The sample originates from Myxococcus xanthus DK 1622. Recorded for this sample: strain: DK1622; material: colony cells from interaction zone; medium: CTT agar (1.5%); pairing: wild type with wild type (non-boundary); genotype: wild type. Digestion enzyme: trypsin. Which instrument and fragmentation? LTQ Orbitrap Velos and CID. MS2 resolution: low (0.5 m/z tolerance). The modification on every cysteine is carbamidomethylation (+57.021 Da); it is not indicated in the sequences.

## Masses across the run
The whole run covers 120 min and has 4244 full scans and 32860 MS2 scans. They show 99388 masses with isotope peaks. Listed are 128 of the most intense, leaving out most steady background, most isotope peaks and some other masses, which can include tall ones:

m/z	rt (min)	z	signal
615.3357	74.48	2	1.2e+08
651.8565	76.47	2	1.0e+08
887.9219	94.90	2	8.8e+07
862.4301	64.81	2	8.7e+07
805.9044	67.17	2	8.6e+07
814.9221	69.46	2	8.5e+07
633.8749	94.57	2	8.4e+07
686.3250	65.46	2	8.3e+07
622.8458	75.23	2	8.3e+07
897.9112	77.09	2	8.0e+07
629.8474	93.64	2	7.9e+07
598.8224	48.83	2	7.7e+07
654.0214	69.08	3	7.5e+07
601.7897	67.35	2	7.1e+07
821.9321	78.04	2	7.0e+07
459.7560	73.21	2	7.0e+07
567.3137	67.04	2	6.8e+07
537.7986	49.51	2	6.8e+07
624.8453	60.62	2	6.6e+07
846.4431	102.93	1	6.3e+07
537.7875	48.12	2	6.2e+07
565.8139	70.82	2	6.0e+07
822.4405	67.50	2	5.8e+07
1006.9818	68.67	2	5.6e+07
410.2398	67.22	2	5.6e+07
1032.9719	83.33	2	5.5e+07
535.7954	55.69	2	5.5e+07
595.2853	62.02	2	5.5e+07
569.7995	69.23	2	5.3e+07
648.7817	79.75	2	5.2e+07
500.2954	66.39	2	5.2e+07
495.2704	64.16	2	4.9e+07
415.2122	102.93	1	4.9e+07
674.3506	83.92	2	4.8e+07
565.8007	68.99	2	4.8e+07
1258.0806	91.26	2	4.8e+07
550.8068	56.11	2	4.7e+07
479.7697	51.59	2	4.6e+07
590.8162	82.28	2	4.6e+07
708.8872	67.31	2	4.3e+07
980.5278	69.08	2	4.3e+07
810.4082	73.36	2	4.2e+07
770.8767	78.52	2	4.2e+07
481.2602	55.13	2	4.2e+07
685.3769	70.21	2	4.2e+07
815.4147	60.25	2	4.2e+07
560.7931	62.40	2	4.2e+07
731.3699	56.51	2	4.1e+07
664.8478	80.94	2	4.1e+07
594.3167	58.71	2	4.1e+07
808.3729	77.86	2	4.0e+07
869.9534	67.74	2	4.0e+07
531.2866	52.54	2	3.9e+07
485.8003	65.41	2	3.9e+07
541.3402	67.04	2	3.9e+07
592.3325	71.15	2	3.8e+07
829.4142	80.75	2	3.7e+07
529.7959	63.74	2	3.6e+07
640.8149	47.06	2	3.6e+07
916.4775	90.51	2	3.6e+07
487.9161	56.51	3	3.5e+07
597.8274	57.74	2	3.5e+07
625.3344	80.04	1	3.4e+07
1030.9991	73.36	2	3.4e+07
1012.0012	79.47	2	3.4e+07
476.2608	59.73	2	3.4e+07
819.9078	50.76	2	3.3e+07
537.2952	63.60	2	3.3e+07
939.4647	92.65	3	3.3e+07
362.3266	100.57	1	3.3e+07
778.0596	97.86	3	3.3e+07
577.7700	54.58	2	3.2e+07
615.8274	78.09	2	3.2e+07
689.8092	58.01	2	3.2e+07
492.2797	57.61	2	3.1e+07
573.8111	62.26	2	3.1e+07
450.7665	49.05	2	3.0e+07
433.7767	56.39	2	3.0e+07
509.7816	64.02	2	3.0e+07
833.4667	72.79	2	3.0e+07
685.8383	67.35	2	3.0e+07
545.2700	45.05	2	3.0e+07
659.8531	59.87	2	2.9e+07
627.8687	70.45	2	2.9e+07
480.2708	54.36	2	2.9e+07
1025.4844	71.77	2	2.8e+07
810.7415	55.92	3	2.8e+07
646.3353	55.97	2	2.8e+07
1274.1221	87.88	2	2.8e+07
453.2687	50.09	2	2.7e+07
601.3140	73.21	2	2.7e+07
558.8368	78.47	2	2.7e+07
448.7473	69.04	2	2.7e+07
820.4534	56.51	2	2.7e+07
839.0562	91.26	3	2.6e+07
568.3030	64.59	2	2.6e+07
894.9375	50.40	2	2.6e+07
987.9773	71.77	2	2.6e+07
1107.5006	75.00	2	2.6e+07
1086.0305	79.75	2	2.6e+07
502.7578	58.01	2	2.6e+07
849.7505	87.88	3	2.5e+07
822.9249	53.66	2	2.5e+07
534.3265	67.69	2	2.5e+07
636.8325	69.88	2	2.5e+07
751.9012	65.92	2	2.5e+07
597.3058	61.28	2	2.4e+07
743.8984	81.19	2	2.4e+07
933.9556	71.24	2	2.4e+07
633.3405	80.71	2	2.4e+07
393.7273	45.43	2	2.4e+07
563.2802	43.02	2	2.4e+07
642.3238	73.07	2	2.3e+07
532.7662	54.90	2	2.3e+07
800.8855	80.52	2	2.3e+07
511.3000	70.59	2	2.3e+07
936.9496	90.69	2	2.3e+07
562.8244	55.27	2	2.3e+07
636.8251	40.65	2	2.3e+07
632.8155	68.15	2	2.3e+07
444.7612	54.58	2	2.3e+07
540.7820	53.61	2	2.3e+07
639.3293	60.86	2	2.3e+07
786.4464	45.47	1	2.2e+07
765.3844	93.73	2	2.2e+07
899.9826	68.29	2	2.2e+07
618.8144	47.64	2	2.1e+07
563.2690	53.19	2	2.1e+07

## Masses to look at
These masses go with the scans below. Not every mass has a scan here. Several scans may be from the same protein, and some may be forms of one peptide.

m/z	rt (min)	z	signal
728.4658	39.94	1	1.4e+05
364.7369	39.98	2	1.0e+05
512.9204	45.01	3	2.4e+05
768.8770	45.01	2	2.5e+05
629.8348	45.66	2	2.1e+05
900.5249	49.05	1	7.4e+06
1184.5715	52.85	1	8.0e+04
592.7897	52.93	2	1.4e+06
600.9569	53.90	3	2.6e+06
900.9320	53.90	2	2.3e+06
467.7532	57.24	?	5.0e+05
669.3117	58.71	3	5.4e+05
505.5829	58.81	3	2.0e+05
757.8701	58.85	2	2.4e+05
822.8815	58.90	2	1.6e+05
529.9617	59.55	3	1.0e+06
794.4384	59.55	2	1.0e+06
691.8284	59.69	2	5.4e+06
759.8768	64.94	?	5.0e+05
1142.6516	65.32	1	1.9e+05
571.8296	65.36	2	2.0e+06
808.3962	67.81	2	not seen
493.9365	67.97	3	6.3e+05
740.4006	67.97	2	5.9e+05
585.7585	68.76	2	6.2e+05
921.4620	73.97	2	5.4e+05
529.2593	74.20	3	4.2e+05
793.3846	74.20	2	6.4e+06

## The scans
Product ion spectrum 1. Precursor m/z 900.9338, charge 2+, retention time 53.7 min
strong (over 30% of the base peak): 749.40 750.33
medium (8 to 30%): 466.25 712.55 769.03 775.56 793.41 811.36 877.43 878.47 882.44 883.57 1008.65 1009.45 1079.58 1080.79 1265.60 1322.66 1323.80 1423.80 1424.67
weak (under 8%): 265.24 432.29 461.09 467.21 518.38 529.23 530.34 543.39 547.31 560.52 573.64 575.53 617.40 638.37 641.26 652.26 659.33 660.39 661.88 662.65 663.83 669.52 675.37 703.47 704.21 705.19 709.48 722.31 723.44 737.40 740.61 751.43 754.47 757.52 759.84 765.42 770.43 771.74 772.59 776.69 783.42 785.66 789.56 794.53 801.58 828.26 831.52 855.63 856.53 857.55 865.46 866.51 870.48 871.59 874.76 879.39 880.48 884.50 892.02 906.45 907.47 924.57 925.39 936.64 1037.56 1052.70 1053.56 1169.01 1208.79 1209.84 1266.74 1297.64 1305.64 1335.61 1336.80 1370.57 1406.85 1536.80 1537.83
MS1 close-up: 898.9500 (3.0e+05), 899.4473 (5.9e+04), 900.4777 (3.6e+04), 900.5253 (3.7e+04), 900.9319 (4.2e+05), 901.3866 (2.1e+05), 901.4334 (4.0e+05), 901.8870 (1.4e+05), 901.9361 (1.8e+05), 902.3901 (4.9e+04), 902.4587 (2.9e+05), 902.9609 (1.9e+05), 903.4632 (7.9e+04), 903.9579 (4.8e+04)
Peak assignments:
| m/z | ion |
|---|---|
| 466.25 | y4 |
| 467.21 | y4 isotope |
| 518.38 | b5-H2O |
| 652.26 | y6 |
| 661.88 | y13²⁺ |
| 712.55 | y14²⁺ |
| 722.31 | b7 |
| 749.40 | y7 |
| 750.33 | y7 isotope |
| 765.42 | a8 |
| 769.03 | y15²⁺ |
| 793.41 | b8 |
| 794.53 | b8 isotope |
| 877.43 | y8 |
| 878.47 | y8 isotope |
| 892.02 | precursor-H2O²⁺ |
| 906.45 | b9-H2O |
| 924.57 | b9 |
| 925.39 | b9 isotope |
| 1008.65 | y9 |
| 1009.45 | y9 isotope |
| 1052.70 | b10 |
| 1079.58 | y10 |
| 1265.60 | y12 |
| 1266.74 | y12 isotope |
| 1322.66 | y13 |
| 1323.80 | y13 isotope |
| 1335.61 | b13 |
| 1423.80 | y14 |
| 1424.67 | y14 isotope |
| 1536.80 | y15 |
| 1537.83 | y15 isotope |
Best match: TYITGGEAMKPGEYAGR
Conf.: 99%
Source protein: Transketolase (tkt, Q1CVV7)

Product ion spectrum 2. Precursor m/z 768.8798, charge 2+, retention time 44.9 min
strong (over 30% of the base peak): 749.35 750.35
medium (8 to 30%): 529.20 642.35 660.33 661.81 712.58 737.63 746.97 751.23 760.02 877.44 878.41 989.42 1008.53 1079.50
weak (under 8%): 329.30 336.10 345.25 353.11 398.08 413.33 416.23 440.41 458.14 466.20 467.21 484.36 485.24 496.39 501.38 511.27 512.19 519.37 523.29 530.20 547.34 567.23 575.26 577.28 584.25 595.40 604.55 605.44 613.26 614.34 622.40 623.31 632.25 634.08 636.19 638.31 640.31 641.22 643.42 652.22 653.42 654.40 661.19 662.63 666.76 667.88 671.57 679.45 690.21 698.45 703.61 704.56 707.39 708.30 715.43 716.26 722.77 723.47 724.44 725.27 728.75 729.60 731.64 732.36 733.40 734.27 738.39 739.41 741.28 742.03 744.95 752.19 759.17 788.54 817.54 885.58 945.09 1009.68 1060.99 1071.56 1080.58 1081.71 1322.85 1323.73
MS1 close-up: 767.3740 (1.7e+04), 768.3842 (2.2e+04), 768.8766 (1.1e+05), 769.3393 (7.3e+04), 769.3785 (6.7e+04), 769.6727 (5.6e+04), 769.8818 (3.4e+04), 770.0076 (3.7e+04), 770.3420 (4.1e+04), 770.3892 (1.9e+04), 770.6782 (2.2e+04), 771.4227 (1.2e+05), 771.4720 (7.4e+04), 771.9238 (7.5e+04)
Compared with scan 1, the neutral mass is about 264.11 Da lighter. Shared peaks include that scan's y4, y6, y7, y8, y9, y10, y13²⁺ and y14²⁺. Moved by the same mass: that scan's b8 to 529.20 (b6 here), b9 to 660.33 (b7 here), b13 to 1071.56 (b11 here).
Peak assignments:
| m/z | ion |
|---|---|
| 329.30 | b4 |
| 466.20 | y4 |
| 467.21 | y4 isotope |
| 511.27 | b6-H2O |
| 529.20 | b6 |
| 530.20 | b6 isotope |
| 577.28 | y5-H2O |
| 595.40 | y5 |
| 642.35 | b7-H2O |
| 643.42 | b7-H2O isotope |
| 652.22 | y6 |
| 660.33 | b7 |
| 661.19 | b7 isotope |
| 661.81 | y13²⁺ |
| 712.58 | y14²⁺ |
| 732.36 | y7-NH3 |
| 733.40 | y7-NH3 isotope |
| 749.35 | y7 |
| 750.35 | y7 isotope |
| 760.02 | precursor-H2O²⁺ |
| 877.44 | y8 |
| 878.41 | y8 isotope |
| 885.58 | b9 |
| 1008.53 | y9 |
| 1009.68 | y9 isotope |
| 1071.56 | b11 |
| 1079.50 | y10 |
| 1080.58 | y10 isotope |
Best match: ITGGEAMKPGEYAGR
Conf.: 99%
Source protein: Transketolase (tkt, Q1CVV7)

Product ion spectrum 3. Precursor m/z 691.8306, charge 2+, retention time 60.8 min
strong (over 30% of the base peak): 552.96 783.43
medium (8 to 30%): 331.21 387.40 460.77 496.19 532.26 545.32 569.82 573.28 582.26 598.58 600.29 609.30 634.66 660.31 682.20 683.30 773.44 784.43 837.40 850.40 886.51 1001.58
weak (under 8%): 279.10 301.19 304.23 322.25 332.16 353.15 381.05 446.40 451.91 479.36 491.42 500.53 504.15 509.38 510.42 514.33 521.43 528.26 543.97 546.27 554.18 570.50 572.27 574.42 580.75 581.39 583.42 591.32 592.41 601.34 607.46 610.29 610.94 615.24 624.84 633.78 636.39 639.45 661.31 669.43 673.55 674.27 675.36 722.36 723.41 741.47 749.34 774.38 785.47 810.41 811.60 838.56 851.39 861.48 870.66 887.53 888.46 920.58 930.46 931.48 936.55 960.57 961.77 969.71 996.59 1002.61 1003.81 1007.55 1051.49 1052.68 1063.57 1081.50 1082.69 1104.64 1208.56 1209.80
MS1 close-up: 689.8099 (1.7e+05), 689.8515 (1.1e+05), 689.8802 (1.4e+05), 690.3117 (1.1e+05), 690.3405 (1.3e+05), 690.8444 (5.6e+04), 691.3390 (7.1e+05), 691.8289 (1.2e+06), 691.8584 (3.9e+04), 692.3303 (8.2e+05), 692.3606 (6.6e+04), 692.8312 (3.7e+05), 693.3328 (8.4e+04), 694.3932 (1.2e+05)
Peak assignments:
| m/z | ion |
|---|---|
| 279.10 | b2 |
| 387.40 | y3 |
| 460.77 | y7²⁺ |
| 552.96 | y9²⁺ |
| 573.28 | y4 |
| 574.42 | y4 isotope |
| 582.26 | b5-H2O |
| 583.42 | b5-H2O isotope |
| 600.29 | b5 |
| 601.34 | b5 isotope |
| 783.43 | y6 |
| 784.43 | y6 isotope |
| 810.41 | b7 |
| 811.60 | b7 isotope |
| 920.58 | y7 |
| 996.59 | b8 |
| 1007.55 | y8 |
| 1104.64 | y9 |
| 1208.56 | b10 |
Best match: YDPSHPIWPDR
Conf.: 99%
Source protein: Transketolase (tkt, Q1CVV7)

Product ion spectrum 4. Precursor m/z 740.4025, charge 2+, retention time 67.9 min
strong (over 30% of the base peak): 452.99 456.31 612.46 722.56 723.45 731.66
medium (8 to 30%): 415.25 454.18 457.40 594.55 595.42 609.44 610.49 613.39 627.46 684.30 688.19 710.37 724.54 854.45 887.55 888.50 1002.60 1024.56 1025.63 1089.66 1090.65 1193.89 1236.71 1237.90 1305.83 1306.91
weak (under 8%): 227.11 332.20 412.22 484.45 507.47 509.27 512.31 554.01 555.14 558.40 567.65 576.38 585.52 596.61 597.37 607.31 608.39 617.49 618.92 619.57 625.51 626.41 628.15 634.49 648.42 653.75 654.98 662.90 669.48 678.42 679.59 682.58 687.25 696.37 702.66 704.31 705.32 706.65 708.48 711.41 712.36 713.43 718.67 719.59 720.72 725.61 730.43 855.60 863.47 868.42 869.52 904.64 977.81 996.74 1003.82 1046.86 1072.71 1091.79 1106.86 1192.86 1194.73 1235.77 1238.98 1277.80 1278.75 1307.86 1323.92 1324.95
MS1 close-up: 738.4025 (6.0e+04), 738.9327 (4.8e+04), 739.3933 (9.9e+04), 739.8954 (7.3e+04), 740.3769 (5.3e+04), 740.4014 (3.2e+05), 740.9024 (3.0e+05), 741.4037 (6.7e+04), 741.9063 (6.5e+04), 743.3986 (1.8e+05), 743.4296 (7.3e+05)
Peak assignments:
| m/z | ion |
|---|---|
| 227.11 | b2 |
| 452.99 | y7²⁺ |
| 456.31 | y4 |
| 457.40 | y4 isotope |
| 558.40 | b5-H2O |
| 576.38 | b5 |
| 594.55 | y5-H2O |
| 595.42 | y5-NH3 |
| 596.61 | y5-NH3 isotope |
| 612.46 | y5 |
| 613.39 | y5 isotope |
| 627.46 | y10²⁺ |
| 684.30 | y11²⁺ |
| 731.66 | precursor-H2O²⁺ |
| 868.42 | b7 |
| 869.52 | b7 isotope |
| 887.55 | y7-NH3 |
| 888.50 | y7-NH3 isotope |
| 904.64 | y7 |
| 1002.60 | y8-NH3 |
| 1024.56 | b8 |
| 1025.63 | b8 isotope |
| 1089.66 | y9-NH3 |
| 1090.65 | y9-NH3 isotope |
| 1236.71 | y10-NH3 |
| 1237.90 | y10-NH3 isotope |
| 1305.83 | b11 |
| 1306.91 | b11 isotope |
Best match: LIFSDYERPAIR
Conf.: 99%
Source protein: Transketolase (tkt, Q1CVV7)

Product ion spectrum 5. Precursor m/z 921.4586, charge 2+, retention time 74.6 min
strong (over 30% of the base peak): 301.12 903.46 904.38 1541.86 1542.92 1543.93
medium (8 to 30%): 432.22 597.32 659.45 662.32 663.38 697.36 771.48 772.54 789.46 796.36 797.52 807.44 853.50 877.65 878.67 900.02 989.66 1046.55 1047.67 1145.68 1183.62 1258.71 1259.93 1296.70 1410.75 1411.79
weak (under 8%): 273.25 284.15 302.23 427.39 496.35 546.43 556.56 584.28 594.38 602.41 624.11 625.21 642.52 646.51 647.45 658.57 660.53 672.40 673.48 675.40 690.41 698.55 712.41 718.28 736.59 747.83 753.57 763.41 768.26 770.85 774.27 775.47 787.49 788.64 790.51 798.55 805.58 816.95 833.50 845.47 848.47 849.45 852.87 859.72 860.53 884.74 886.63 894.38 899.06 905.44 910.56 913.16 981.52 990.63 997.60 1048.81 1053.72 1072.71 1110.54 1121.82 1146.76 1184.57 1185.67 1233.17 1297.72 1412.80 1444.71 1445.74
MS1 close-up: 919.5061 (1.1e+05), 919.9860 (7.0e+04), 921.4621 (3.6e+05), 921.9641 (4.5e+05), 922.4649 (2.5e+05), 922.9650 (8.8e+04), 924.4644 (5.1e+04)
Peak assignments:
| m/z | ion |
|---|---|
| 273.25 | a2 |
| 301.12 | b2 |
| 432.22 | y4 |
| 546.43 | y5 |
| 584.28 | b4 |
| 659.45 | y6 |
| 660.53 | y6 isotope |
| 697.36 | b5 |
| 698.55 | b5 isotope |
| 771.48 | y15²⁺ |
| 796.36 | b6 |
| 797.52 | b6 isotope |
| 845.47 | y8 |
| 853.50 | b7 |
| 910.56 | b8 |
| 989.66 | y10 |
| 990.63 | y10 isotope |
| 997.60 | b9 |
| 1046.55 | y11 |
| 1047.67 | y11 isotope |
| 1145.68 | y12 |
| 1146.76 | y12 isotope |
| 1183.62 | b11 |
| 1184.57 | b11 isotope |
| 1258.71 | y13 |
| 1296.70 | b12 |
| 1297.72 | b12 isotope |
| 1410.75 | b13 |
| 1411.79 | b13 isotope |
| 1444.71 | y14 |
| 1541.86 | y15 |
| 1542.92 | y15 isotope |
Best match: HYPWLVGGSADLNPSTK
Conf.: 99%
Source protein: Transketolase (tkt, Q1CVV7)

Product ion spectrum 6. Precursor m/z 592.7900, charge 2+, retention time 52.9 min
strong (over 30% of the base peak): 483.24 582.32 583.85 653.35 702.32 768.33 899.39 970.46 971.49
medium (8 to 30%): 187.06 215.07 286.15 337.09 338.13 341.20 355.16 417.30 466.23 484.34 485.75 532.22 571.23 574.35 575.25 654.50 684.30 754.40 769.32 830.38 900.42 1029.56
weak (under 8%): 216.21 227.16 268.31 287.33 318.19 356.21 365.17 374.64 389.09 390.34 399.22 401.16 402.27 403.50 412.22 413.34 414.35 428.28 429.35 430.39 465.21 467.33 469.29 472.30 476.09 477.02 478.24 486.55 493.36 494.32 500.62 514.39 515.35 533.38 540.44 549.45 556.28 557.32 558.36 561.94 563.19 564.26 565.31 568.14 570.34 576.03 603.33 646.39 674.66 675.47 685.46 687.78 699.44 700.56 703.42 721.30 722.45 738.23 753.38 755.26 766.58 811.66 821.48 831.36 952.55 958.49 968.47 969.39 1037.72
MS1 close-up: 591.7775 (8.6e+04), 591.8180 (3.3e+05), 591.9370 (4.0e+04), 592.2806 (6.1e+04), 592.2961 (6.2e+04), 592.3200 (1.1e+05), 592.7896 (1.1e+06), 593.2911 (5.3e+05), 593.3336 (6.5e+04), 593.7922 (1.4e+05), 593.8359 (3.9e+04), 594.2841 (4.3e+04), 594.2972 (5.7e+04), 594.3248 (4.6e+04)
Peak assignments:
| m/z | ion |
|---|---|
| 187.06 | a2 |
| 215.07 | b2 |
| 227.16 | y2 |
| 286.15 | b3 |
| 337.09 | y3-H2O |
| 338.13 | y3-NH3 |
| 355.16 | y3 |
| 356.21 | y3 isotope |
| 399.22 | b4-H2O |
| 417.30 | b4 |
| 465.21 | y4-H2O |
| 466.23 | y4-NH3 |
| 483.24 | y4 |
| 484.34 | y4 isotope |
| 485.75 | y9²⁺ |
| 532.22 | b5 |
| 533.38 | b5 isotope |
| 575.25 | a6 |
| 582.32 | y5 |
| 583.85 | precursor-H2O²⁺ |
| 603.33 | b6 |
| 653.35 | y6 |
| 654.50 | y6 isotope |
| 684.30 | b7-H2O |
| 685.46 | b7-H2O isotope |
| 702.32 | b7 |
| 703.42 | b7 isotope |
| 768.33 | y7 |
| 769.32 | y7 isotope |
| 830.38 | b8 |
| 831.36 | b8 isotope |
| 899.39 | y8 |
| 900.42 | y8 isotope |
| 958.49 | b9 |
| 970.46 | y9 |
| 971.49 | y9 isotope |
| 1029.56 | b10 |
Best match: TLAMDAVQQAH
Conf.: 99%
Source protein: Transketolase (tkt, Q1CVV7)

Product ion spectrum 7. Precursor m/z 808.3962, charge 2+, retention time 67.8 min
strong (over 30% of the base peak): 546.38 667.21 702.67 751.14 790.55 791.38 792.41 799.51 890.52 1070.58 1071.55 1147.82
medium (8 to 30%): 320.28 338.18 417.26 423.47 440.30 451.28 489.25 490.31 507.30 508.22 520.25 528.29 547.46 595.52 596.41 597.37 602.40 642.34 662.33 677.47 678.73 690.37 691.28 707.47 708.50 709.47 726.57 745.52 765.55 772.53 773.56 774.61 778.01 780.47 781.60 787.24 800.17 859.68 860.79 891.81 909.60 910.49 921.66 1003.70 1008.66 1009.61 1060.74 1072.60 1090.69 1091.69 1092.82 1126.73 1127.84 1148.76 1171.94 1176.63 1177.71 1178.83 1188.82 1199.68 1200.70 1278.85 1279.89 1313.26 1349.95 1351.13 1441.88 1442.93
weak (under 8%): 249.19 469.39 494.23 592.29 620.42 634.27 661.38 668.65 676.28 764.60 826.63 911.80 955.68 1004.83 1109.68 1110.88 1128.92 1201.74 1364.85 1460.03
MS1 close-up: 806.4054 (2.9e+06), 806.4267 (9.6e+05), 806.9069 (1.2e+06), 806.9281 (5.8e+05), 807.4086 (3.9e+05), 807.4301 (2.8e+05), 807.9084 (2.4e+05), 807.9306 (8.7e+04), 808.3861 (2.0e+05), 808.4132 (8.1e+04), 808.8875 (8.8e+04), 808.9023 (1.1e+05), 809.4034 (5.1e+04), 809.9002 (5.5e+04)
Peak assignments:
| m/z | ion |
|---|---|
| 249.19 | b2-H2O |
| 320.28 | b3-H2O |
| 338.18 | b3 |
| 451.28 | b4-H2O |
| 469.39 | b4 |
| 507.30 | y4 |
| 602.40 | y5-H2O |
| 620.42 | y5 |
| 677.47 | y6 |
| 708.50 | b7-H2O |
| 709.47 | b7-H2O isotope |
| 726.57 | b7 |
| 791.38 | y7 |
| 792.41 | y7 isotope |
| 799.51 | precursor-H2O²⁺ |
| 890.52 | y8 |
| 921.66 | b9-H2O |
| 1003.70 | y9 |
| 1004.83 | y9 isotope |
| 1090.69 | y10 |
| 1091.69 | b11-H2O |
| 1092.82 | b11-H2O isotope |
| 1109.68 | b11 |
| 1110.88 | b11 isotope |
| 1147.82 | y11 |
| 1148.76 | y11 isotope |
| 1278.85 | y12 |
| 1279.89 | y12 isotope |
| 1349.95 | y13 |
| 1351.13 | y13 isotope |
| 1364.85 | b13-H2O |
Best match: EHAMGSIVNGLCLSK
Conf.: 99%
Source protein: Transketolase (tkt, Q1CVV7)

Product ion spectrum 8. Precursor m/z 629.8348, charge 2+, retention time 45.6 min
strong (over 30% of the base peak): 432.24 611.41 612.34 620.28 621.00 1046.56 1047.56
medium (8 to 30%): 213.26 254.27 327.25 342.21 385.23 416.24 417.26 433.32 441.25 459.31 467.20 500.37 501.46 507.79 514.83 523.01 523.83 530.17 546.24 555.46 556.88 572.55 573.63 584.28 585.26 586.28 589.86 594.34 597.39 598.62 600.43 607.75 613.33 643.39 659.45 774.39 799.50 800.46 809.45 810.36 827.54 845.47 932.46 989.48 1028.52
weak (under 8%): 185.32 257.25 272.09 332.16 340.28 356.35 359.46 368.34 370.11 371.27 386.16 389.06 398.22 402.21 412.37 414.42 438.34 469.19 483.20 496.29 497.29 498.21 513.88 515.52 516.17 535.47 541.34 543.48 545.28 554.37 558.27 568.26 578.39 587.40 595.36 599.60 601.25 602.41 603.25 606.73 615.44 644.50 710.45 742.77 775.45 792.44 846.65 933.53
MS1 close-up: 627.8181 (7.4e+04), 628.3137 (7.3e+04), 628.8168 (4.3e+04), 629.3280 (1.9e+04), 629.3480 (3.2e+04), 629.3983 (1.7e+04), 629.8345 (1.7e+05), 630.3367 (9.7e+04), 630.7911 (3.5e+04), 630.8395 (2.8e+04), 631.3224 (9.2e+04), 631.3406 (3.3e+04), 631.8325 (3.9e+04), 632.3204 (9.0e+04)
Against scan 5, the neutral mass is about 583.25 Da lighter. The peaks in common include that scan's y4, y5, y6, y8, y10 and y11. Shifted by that mass: that scan's b6 to 213.26 (b2 here), b8 to 327.25 (b4 here), b11 to 600.43 (b7 here), b13 to 827.54 (b9 here).
Peak assignments:
| m/z | ion |
|---|---|
| 213.26 | b2 |
| 327.25 | b4 |
| 432.24 | y4 |
| 433.32 | y4 isotope |
| 467.20 | b6-H2O or y9²⁺ |
| 523.83 | y11²⁺ |
| 546.24 | y5 |
| 600.43 | b7 |
| 621.00 | precursor-H2O²⁺ |
| 659.45 | y6 |
| 774.39 | y7 |
| 775.45 | y7 isotope |
| 799.50 | a9 |
| 809.45 | b9-H2O |
| 827.54 | b9 |
| 845.47 | y8 |
| 846.65 | y8 isotope |
| 932.46 | y9 |
| 933.53 | y9 isotope |
| 989.48 | y10 |
| 1028.52 | y11-H2O |
| 1046.56 | y11 |
| 1047.56 | y11 isotope |
Best match: LVGGSADLNPSTK
Conf.: 99%
Source protein: Transketolase (tkt, Q1CVV7)

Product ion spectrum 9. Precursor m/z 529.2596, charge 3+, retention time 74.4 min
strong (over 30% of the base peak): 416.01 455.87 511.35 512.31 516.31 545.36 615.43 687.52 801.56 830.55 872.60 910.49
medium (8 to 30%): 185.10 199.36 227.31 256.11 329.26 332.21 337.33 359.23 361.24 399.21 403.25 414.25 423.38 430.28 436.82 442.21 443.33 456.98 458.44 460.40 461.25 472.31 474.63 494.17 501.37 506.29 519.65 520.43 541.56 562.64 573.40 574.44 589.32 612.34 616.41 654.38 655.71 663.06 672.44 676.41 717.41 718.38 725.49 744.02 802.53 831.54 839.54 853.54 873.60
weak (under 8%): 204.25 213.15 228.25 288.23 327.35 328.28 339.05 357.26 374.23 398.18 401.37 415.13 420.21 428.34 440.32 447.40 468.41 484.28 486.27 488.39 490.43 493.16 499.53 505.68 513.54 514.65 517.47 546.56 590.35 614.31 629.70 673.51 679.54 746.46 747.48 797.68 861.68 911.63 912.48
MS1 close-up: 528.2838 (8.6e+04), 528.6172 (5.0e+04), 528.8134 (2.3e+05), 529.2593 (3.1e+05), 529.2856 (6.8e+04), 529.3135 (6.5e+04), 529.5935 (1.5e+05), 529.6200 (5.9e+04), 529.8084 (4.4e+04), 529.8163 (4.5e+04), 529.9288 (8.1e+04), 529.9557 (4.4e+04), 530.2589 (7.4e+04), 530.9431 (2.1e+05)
Peak assignments:
| m/z | ion |
|---|---|
| 288.23 | y2 |
| 359.23 | y3 |
| 374.23 | y7²⁺ |
| 420.21 | b8²⁺ |
| 455.87 | b9²⁺ |
| 488.39 | y4 |
| 545.36 | y5 |
| 546.56 | y5 isotope |
| 612.34 | b6 |
| 614.31 | b12²⁺ |
| 676.41 | y6 |
| 725.49 | b7 |
| 744.02 | y14²⁺ |
| 839.54 | b8 |
| 910.49 | b9 |
| 911.63 | b9 isotope |
Best match: VPDANDLNAMGEALR
Conf.: 90%
Source protein: Transketolase (tkt, Q1CVV7)

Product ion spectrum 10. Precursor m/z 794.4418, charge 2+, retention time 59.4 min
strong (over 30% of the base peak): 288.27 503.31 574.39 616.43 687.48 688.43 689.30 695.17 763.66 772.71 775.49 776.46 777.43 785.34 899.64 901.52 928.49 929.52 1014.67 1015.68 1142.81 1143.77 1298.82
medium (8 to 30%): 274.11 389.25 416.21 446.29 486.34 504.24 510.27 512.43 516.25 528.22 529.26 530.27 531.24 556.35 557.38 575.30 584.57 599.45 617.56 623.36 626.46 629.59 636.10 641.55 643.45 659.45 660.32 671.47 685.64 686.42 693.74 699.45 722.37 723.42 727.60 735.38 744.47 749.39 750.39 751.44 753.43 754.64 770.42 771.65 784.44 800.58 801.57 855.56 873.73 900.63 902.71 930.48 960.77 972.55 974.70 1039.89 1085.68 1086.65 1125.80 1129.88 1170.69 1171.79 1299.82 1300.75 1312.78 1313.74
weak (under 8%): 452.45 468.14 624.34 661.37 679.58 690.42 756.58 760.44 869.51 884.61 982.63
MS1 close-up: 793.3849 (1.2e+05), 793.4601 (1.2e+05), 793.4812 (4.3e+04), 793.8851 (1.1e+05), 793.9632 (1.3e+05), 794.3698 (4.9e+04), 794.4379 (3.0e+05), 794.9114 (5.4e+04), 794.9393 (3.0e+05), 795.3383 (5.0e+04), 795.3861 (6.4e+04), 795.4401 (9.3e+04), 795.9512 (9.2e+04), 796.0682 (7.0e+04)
Peak assignments:
| m/z | ion |
|---|---|
| 288.27 | y2 |
| 389.25 | y3 |
| 446.29 | b4 |
| 486.34 | y4-NH3 |
| 503.31 | y4 |
| 504.24 | y4 isotope |
| 556.35 | b5-H2O |
| 557.38 | b5-NH3 |
| 574.39 | b5 |
| 575.30 | b5 isotope |
| 599.45 | y5-NH3 |
| 616.43 | y5 |
| 617.56 | y5 isotope |
| 636.10 | y11²⁺ |
| 687.48 | y6 |
| 688.43 | y6 isotope |
| 689.30 | b6 |
| 690.42 | b6 isotope |
| 760.44 | a7 |
| 770.42 | b7-H2O |
| 785.34 | precursor-H2O²⁺ |
| 800.58 | y7 |
| 801.57 | y7 isotope |
| 884.61 | b8-NH3 |
| 899.64 | y8 |
| 900.63 | y8 isotope |
| 901.52 | b8 |
| 902.71 | b8 isotope |
| 972.55 | b9 |
| 1014.67 | y9 |
| 1015.68 | y9 isotope |
| 1085.68 | b10 |
| 1086.65 | b10 isotope |
| 1142.81 | y10 |
| 1143.77 | y10 isotope |
Best match: TTDKQDVLAINTIR
Conf.: 99%
Source protein: Transketolase (tkt, Q1CVV7)

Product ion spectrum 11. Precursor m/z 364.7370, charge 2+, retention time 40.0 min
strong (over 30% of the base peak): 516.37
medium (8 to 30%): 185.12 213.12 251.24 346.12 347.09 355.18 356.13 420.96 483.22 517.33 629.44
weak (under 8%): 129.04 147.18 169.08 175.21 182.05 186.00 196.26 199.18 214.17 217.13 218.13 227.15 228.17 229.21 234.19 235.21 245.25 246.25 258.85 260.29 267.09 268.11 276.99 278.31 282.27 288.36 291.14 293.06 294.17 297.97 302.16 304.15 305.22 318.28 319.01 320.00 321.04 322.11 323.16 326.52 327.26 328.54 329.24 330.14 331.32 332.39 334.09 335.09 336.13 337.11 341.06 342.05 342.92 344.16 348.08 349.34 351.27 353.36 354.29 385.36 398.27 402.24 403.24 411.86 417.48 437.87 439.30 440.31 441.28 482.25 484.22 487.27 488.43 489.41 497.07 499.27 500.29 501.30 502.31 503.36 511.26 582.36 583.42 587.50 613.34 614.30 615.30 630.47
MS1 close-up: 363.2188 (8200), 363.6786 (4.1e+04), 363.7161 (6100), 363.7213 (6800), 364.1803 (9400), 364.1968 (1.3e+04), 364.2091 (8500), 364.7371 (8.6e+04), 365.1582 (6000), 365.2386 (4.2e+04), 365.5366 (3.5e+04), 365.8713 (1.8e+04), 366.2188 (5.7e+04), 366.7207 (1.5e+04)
Peak assignments:
| m/z | ion |
|---|---|
| 185.12 | a2 |
| 213.12 | b2 |
| 218.13 | y2 |
| 327.26 | b3 |
| 402.24 | y4 |
| 403.24 | y4 isotope |
| 499.27 | y5-NH3 |
| 516.37 | y5 |
| 517.33 | y5 isotope |
| 629.44 | y6 |
| 630.47 | y6 isotope |
Best match: VLNAIAK
Conf.: 90%
Source protein: Transketolase (tkt, Q1CVV7)

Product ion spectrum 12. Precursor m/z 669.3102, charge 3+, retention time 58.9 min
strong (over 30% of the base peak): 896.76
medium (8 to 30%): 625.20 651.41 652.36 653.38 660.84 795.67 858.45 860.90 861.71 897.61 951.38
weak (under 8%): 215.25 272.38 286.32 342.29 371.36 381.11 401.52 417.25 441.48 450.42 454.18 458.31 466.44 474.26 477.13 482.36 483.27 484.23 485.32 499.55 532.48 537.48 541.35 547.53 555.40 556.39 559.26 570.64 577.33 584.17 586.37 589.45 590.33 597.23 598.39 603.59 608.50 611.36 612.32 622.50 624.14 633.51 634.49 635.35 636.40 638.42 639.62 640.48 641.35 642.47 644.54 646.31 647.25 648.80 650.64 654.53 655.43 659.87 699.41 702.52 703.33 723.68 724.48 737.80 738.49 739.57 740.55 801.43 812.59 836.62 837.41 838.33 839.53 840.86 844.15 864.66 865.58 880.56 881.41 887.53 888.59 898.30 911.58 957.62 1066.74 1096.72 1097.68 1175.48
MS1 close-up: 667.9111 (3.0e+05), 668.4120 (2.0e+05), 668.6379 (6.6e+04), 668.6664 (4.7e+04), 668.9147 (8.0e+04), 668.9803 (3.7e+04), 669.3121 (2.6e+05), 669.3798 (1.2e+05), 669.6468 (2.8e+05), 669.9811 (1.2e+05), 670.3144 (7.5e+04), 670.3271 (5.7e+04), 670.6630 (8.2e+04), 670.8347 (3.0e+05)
Relative to scan 6, the neutral mass is about 821.34 Da heavier. Shared peaks include that scan's b2, b3, b4 and b5. Shifted by that mass, divided by the ion's charge: scan 6's y9²⁺ to 896.76 (y18²⁺ here).
Peak assignments:
| m/z | ion |
|---|---|
| 215.25 | b2 |
| 286.32 | b3 |
| 417.25 | b4 |
| 532.48 | b5 |
| 795.67 | y16²⁺ |
| 860.90 | y17²⁺ |
| 896.76 | y18²⁺ |
| 951.38 | b19²⁺ |
Best match: TLAMDAVQQAHSGHPGAPMS
Conf.: 99%
Source protein: Transketolase (tkt, Q1CVV7)

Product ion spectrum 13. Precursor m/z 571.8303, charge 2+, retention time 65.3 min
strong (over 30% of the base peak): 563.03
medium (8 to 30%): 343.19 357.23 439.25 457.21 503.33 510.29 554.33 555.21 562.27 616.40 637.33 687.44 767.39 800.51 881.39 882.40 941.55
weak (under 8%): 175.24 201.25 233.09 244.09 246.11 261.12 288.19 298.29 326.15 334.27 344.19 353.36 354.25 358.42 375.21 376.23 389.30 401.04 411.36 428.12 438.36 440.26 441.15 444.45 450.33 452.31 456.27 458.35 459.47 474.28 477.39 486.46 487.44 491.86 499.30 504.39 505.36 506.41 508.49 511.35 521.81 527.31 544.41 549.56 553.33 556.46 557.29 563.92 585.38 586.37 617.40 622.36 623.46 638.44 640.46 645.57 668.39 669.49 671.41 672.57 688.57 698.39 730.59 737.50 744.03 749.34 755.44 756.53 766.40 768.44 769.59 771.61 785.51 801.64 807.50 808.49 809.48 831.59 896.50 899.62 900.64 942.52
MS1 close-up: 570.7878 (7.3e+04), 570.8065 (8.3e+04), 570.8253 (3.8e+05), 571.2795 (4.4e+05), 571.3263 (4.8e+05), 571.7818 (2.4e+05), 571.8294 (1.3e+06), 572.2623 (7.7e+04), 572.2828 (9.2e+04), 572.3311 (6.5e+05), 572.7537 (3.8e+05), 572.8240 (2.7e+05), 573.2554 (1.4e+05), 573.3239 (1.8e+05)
Compared with scan 10, this peptide measures about 445.22 Da lighter. Shared peaks include scan 10's y3, y4, y5, y6, y7 and y8. Shifted by that mass: scan 10's b6 to 244.09 (b2 here), b8 to 456.27 (b4 here), b9 to 527.31 (b5 here), b10 to 640.46 (b6 here).
Peak assignments:
| m/z | ion |
|---|---|
| 175.24 | y1 |
| 244.09 | b2 |
| 326.15 | b3-NH3 |
| 343.19 | b3 |
| 389.30 | y3 |
| 439.25 | b4-NH3 |
| 440.26 | b4-NH3 isotope |
| 456.27 | b4 |
| 503.33 | y4 |
| 504.39 | y4 isotope |
| 510.29 | b5-NH3 |
| 511.35 | b5-NH3 isotope |
| 527.31 | b5 |
| 563.03 | precursor-H2O²⁺ |
| 616.40 | y5 |
| 617.40 | y5 isotope |
| 640.46 | b6 |
| 687.44 | y6 |
| 688.57 | y6 isotope |
| 737.50 | b7-NH3 |
| 800.51 | y7 |
| 801.64 | y7 isotope |
| 899.62 | y8 |
| 900.64 | y8 isotope |
Best match: QDVLAINTIR
Conf.: 99%
Source protein: Transketolase (tkt, Q1CVV7)

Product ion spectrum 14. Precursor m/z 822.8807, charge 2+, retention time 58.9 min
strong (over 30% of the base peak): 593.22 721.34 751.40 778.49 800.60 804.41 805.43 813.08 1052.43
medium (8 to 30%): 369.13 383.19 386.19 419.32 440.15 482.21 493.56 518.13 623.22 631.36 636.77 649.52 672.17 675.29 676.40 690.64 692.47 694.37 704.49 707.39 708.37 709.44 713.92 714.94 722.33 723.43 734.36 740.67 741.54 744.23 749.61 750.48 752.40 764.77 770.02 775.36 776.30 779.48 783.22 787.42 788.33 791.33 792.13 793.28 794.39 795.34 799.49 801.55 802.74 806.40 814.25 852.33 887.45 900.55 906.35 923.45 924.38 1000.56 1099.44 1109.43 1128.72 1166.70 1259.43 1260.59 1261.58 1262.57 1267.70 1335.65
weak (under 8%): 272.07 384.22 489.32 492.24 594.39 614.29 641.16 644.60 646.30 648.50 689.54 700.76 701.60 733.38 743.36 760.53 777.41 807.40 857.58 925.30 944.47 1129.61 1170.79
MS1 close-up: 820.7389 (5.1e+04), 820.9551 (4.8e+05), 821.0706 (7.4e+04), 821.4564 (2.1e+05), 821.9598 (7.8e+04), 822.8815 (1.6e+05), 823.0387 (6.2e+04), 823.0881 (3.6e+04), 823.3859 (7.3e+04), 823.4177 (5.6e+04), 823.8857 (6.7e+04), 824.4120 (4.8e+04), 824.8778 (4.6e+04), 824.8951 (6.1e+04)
Compared with scan 1, this peptide measures about 156.11 Da lighter. The peaks in common include scan 1's b7, b8, b9 and b13. Shifted by that mass: that scan's y8 to 721.34 (y7 here), y9 to 852.33 (y8 here), y10 to 923.45 (y9 here), y12 to 1109.43 (y11 here).
Peak assignments:
| m/z | ion |
|---|---|
| 593.22 | y6 or b6 |
| 694.37 | a7 |
| 721.34 | y7 |
| 722.33 | b7 |
| 775.36 | b8-H2O |
| 793.28 | b8 |
| 794.39 | b8 isotope |
| 852.33 | y8 |
| 906.35 | b9-H2O or y9-NH3 |
| 923.45 | y9 |
| 924.38 | b9 |
| 925.30 | b9 isotope |
| 1052.43 | y10 |
| 1109.43 | y11 |
| 1335.65 | b13 |
Best match: TYITGGEAMKPGEYAG
Conf.: 99%
Source protein: Transketolase (tkt, Q1CVV7)

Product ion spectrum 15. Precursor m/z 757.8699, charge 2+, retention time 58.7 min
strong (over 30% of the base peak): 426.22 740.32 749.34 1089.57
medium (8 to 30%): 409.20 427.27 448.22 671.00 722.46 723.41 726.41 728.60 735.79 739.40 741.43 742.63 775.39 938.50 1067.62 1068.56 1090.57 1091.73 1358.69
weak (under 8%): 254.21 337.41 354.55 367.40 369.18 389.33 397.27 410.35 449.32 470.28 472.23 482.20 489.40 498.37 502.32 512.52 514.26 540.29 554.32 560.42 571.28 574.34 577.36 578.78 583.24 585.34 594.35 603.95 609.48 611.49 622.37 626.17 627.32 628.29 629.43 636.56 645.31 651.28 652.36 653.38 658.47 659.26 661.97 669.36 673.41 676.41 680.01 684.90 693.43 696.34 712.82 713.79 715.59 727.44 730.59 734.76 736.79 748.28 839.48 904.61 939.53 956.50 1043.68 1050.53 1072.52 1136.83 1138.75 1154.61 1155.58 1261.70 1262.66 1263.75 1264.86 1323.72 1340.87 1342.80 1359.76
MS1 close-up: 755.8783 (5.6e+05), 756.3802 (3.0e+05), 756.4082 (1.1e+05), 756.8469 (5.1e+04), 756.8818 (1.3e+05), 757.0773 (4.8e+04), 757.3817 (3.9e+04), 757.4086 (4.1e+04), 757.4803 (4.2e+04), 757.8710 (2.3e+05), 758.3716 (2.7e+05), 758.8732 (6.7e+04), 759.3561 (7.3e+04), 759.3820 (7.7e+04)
Peak assignments:
| m/z | ion |
|---|---|
| 254.21 | b2 |
| 409.20 | b4-NH3 |
| 426.22 | b4 |
| 427.27 | b4 isotope |
| 448.22 | y3 |
| 449.32 | y3 isotope |
| 577.36 | y4 |
| 671.00 | b12²⁺ or y12-H2O²⁺ |
| 676.41 | y5 |
| 722.46 | b7-H2O |
| 723.41 | b7-NH3 |
| 740.32 | b7 |
| 741.43 | b7 isotope |
| 749.34 | precursor-H2O²⁺ |
| 775.39 | y6 |
| 839.48 | b8 |
| 938.50 | b9 |
| 939.53 | b9 isotope |
| 1050.53 | b10-NH3 |
| 1067.62 | b10 |
| 1068.56 | b10 isotope |
| 1072.52 | y9-NH3 |
| 1089.57 | y9 |
| 1090.57 | y9 isotope |
| 1154.61 | b11 |
| 1155.58 | b11 isotope |
| 1261.70 | y11 |
| 1262.66 | y11 isotope |
| 1358.69 | y12 |
| 1359.76 | y12 isotope |
Best match: RPGDANEVVESWR
Conf.: 99%
Source protein: Transketolase (tkt, Q1CVV7)

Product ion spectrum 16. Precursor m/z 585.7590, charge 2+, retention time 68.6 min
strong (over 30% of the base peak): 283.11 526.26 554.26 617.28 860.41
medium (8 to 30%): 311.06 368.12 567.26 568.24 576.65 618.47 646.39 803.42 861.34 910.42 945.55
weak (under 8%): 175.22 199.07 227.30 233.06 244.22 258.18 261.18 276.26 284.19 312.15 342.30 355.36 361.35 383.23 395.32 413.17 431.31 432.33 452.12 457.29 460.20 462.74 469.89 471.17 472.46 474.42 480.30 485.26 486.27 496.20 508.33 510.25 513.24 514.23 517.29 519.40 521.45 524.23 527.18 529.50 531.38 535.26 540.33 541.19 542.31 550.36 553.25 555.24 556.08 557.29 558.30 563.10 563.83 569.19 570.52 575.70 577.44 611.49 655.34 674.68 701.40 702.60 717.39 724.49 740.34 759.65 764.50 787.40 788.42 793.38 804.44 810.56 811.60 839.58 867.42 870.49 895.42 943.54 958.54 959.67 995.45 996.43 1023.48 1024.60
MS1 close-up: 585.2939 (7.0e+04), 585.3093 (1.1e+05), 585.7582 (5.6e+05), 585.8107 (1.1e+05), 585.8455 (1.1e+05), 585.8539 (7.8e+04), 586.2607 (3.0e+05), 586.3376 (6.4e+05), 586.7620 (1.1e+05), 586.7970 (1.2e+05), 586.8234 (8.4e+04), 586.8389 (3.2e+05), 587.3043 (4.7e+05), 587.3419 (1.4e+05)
Peak assignments:
| m/z | ion |
|---|---|
| 258.18 | y2-H2O |
| 276.26 | y2 |
| 283.11 | a2 |
| 311.06 | b2 |
| 368.12 | b3 |
| 526.26 | a4 |
| 554.26 | b4 |
| 555.24 | b4 isotope |
| 576.65 | precursor-H2O²⁺ |
| 617.28 | y5 |
| 618.47 | y5 isotope |
| 803.42 | y6 |
| 804.44 | y6 isotope |
| 860.41 | y7 |
| 861.34 | y7 isotope |
| 895.42 | b7 |
| 1023.48 | y8 |
Best match: FYGWPEDEK
Conf.: 99%
Source protein: Transketolase (tkt, Q1CVV7)

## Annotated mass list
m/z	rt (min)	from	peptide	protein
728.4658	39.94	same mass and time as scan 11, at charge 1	VLNAIAK	tkt
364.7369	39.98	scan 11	VLNAIAK	tkt
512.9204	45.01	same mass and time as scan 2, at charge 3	ITGGEAMKPGEYAGR	tkt
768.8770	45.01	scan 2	ITGGEAMKPGEYAGR	tkt
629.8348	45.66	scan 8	LVGGSADLNPSTK	tkt
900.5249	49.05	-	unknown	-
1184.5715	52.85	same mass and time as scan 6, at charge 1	TLAMDAVQQAH	tkt
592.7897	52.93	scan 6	TLAMDAVQQAH	tkt
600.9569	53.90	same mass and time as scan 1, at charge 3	TYITGGEAMKPGEYAGR	tkt
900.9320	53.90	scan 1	TYITGGEAMKPGEYAGR	tkt
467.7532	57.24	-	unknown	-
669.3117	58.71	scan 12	TLAMDAVQQAHSGHPGAPMS	tkt
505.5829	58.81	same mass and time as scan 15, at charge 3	RPGDANEVVESWR	tkt
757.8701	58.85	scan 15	RPGDANEVVESWR	tkt
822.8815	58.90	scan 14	TYITGGEAMKPGEYAG	tkt
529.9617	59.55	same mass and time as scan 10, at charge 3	TTDKQDVLAINTIR	tkt
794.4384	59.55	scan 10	TTDKQDVLAINTIR	tkt
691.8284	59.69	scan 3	YDPSHPIWPDR	tkt
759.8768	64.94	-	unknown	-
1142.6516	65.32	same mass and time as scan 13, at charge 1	QDVLAINTIR	tkt
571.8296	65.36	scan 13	QDVLAINTIR	tkt
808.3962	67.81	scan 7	EHAMGSIVNGLCLSK	tkt
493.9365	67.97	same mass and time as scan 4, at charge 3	LIFSDYERPAIR	tkt
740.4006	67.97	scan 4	LIFSDYERPAIR	tkt
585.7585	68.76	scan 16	FYGWPEDEK	tkt
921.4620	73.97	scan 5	HYPWLVGGSADLNPSTK	tkt
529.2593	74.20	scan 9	VPDANDLNAMGEALR	tkt
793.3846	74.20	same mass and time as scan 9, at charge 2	VPDANDLNAMGEALR	tkt

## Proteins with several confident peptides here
- Scans 1, 2, 3, 4, 5, 6, 7, 8, 9, 10, 11, 12, 13, 14, 15 and 16: 16 peptides of Transketolase (tkt, Q1CVV7). These scans cover residues 2-35, 50-60, 231-245, 292-300, 379-419, 427-441, 450-461 and 507-519 of its 687 residues.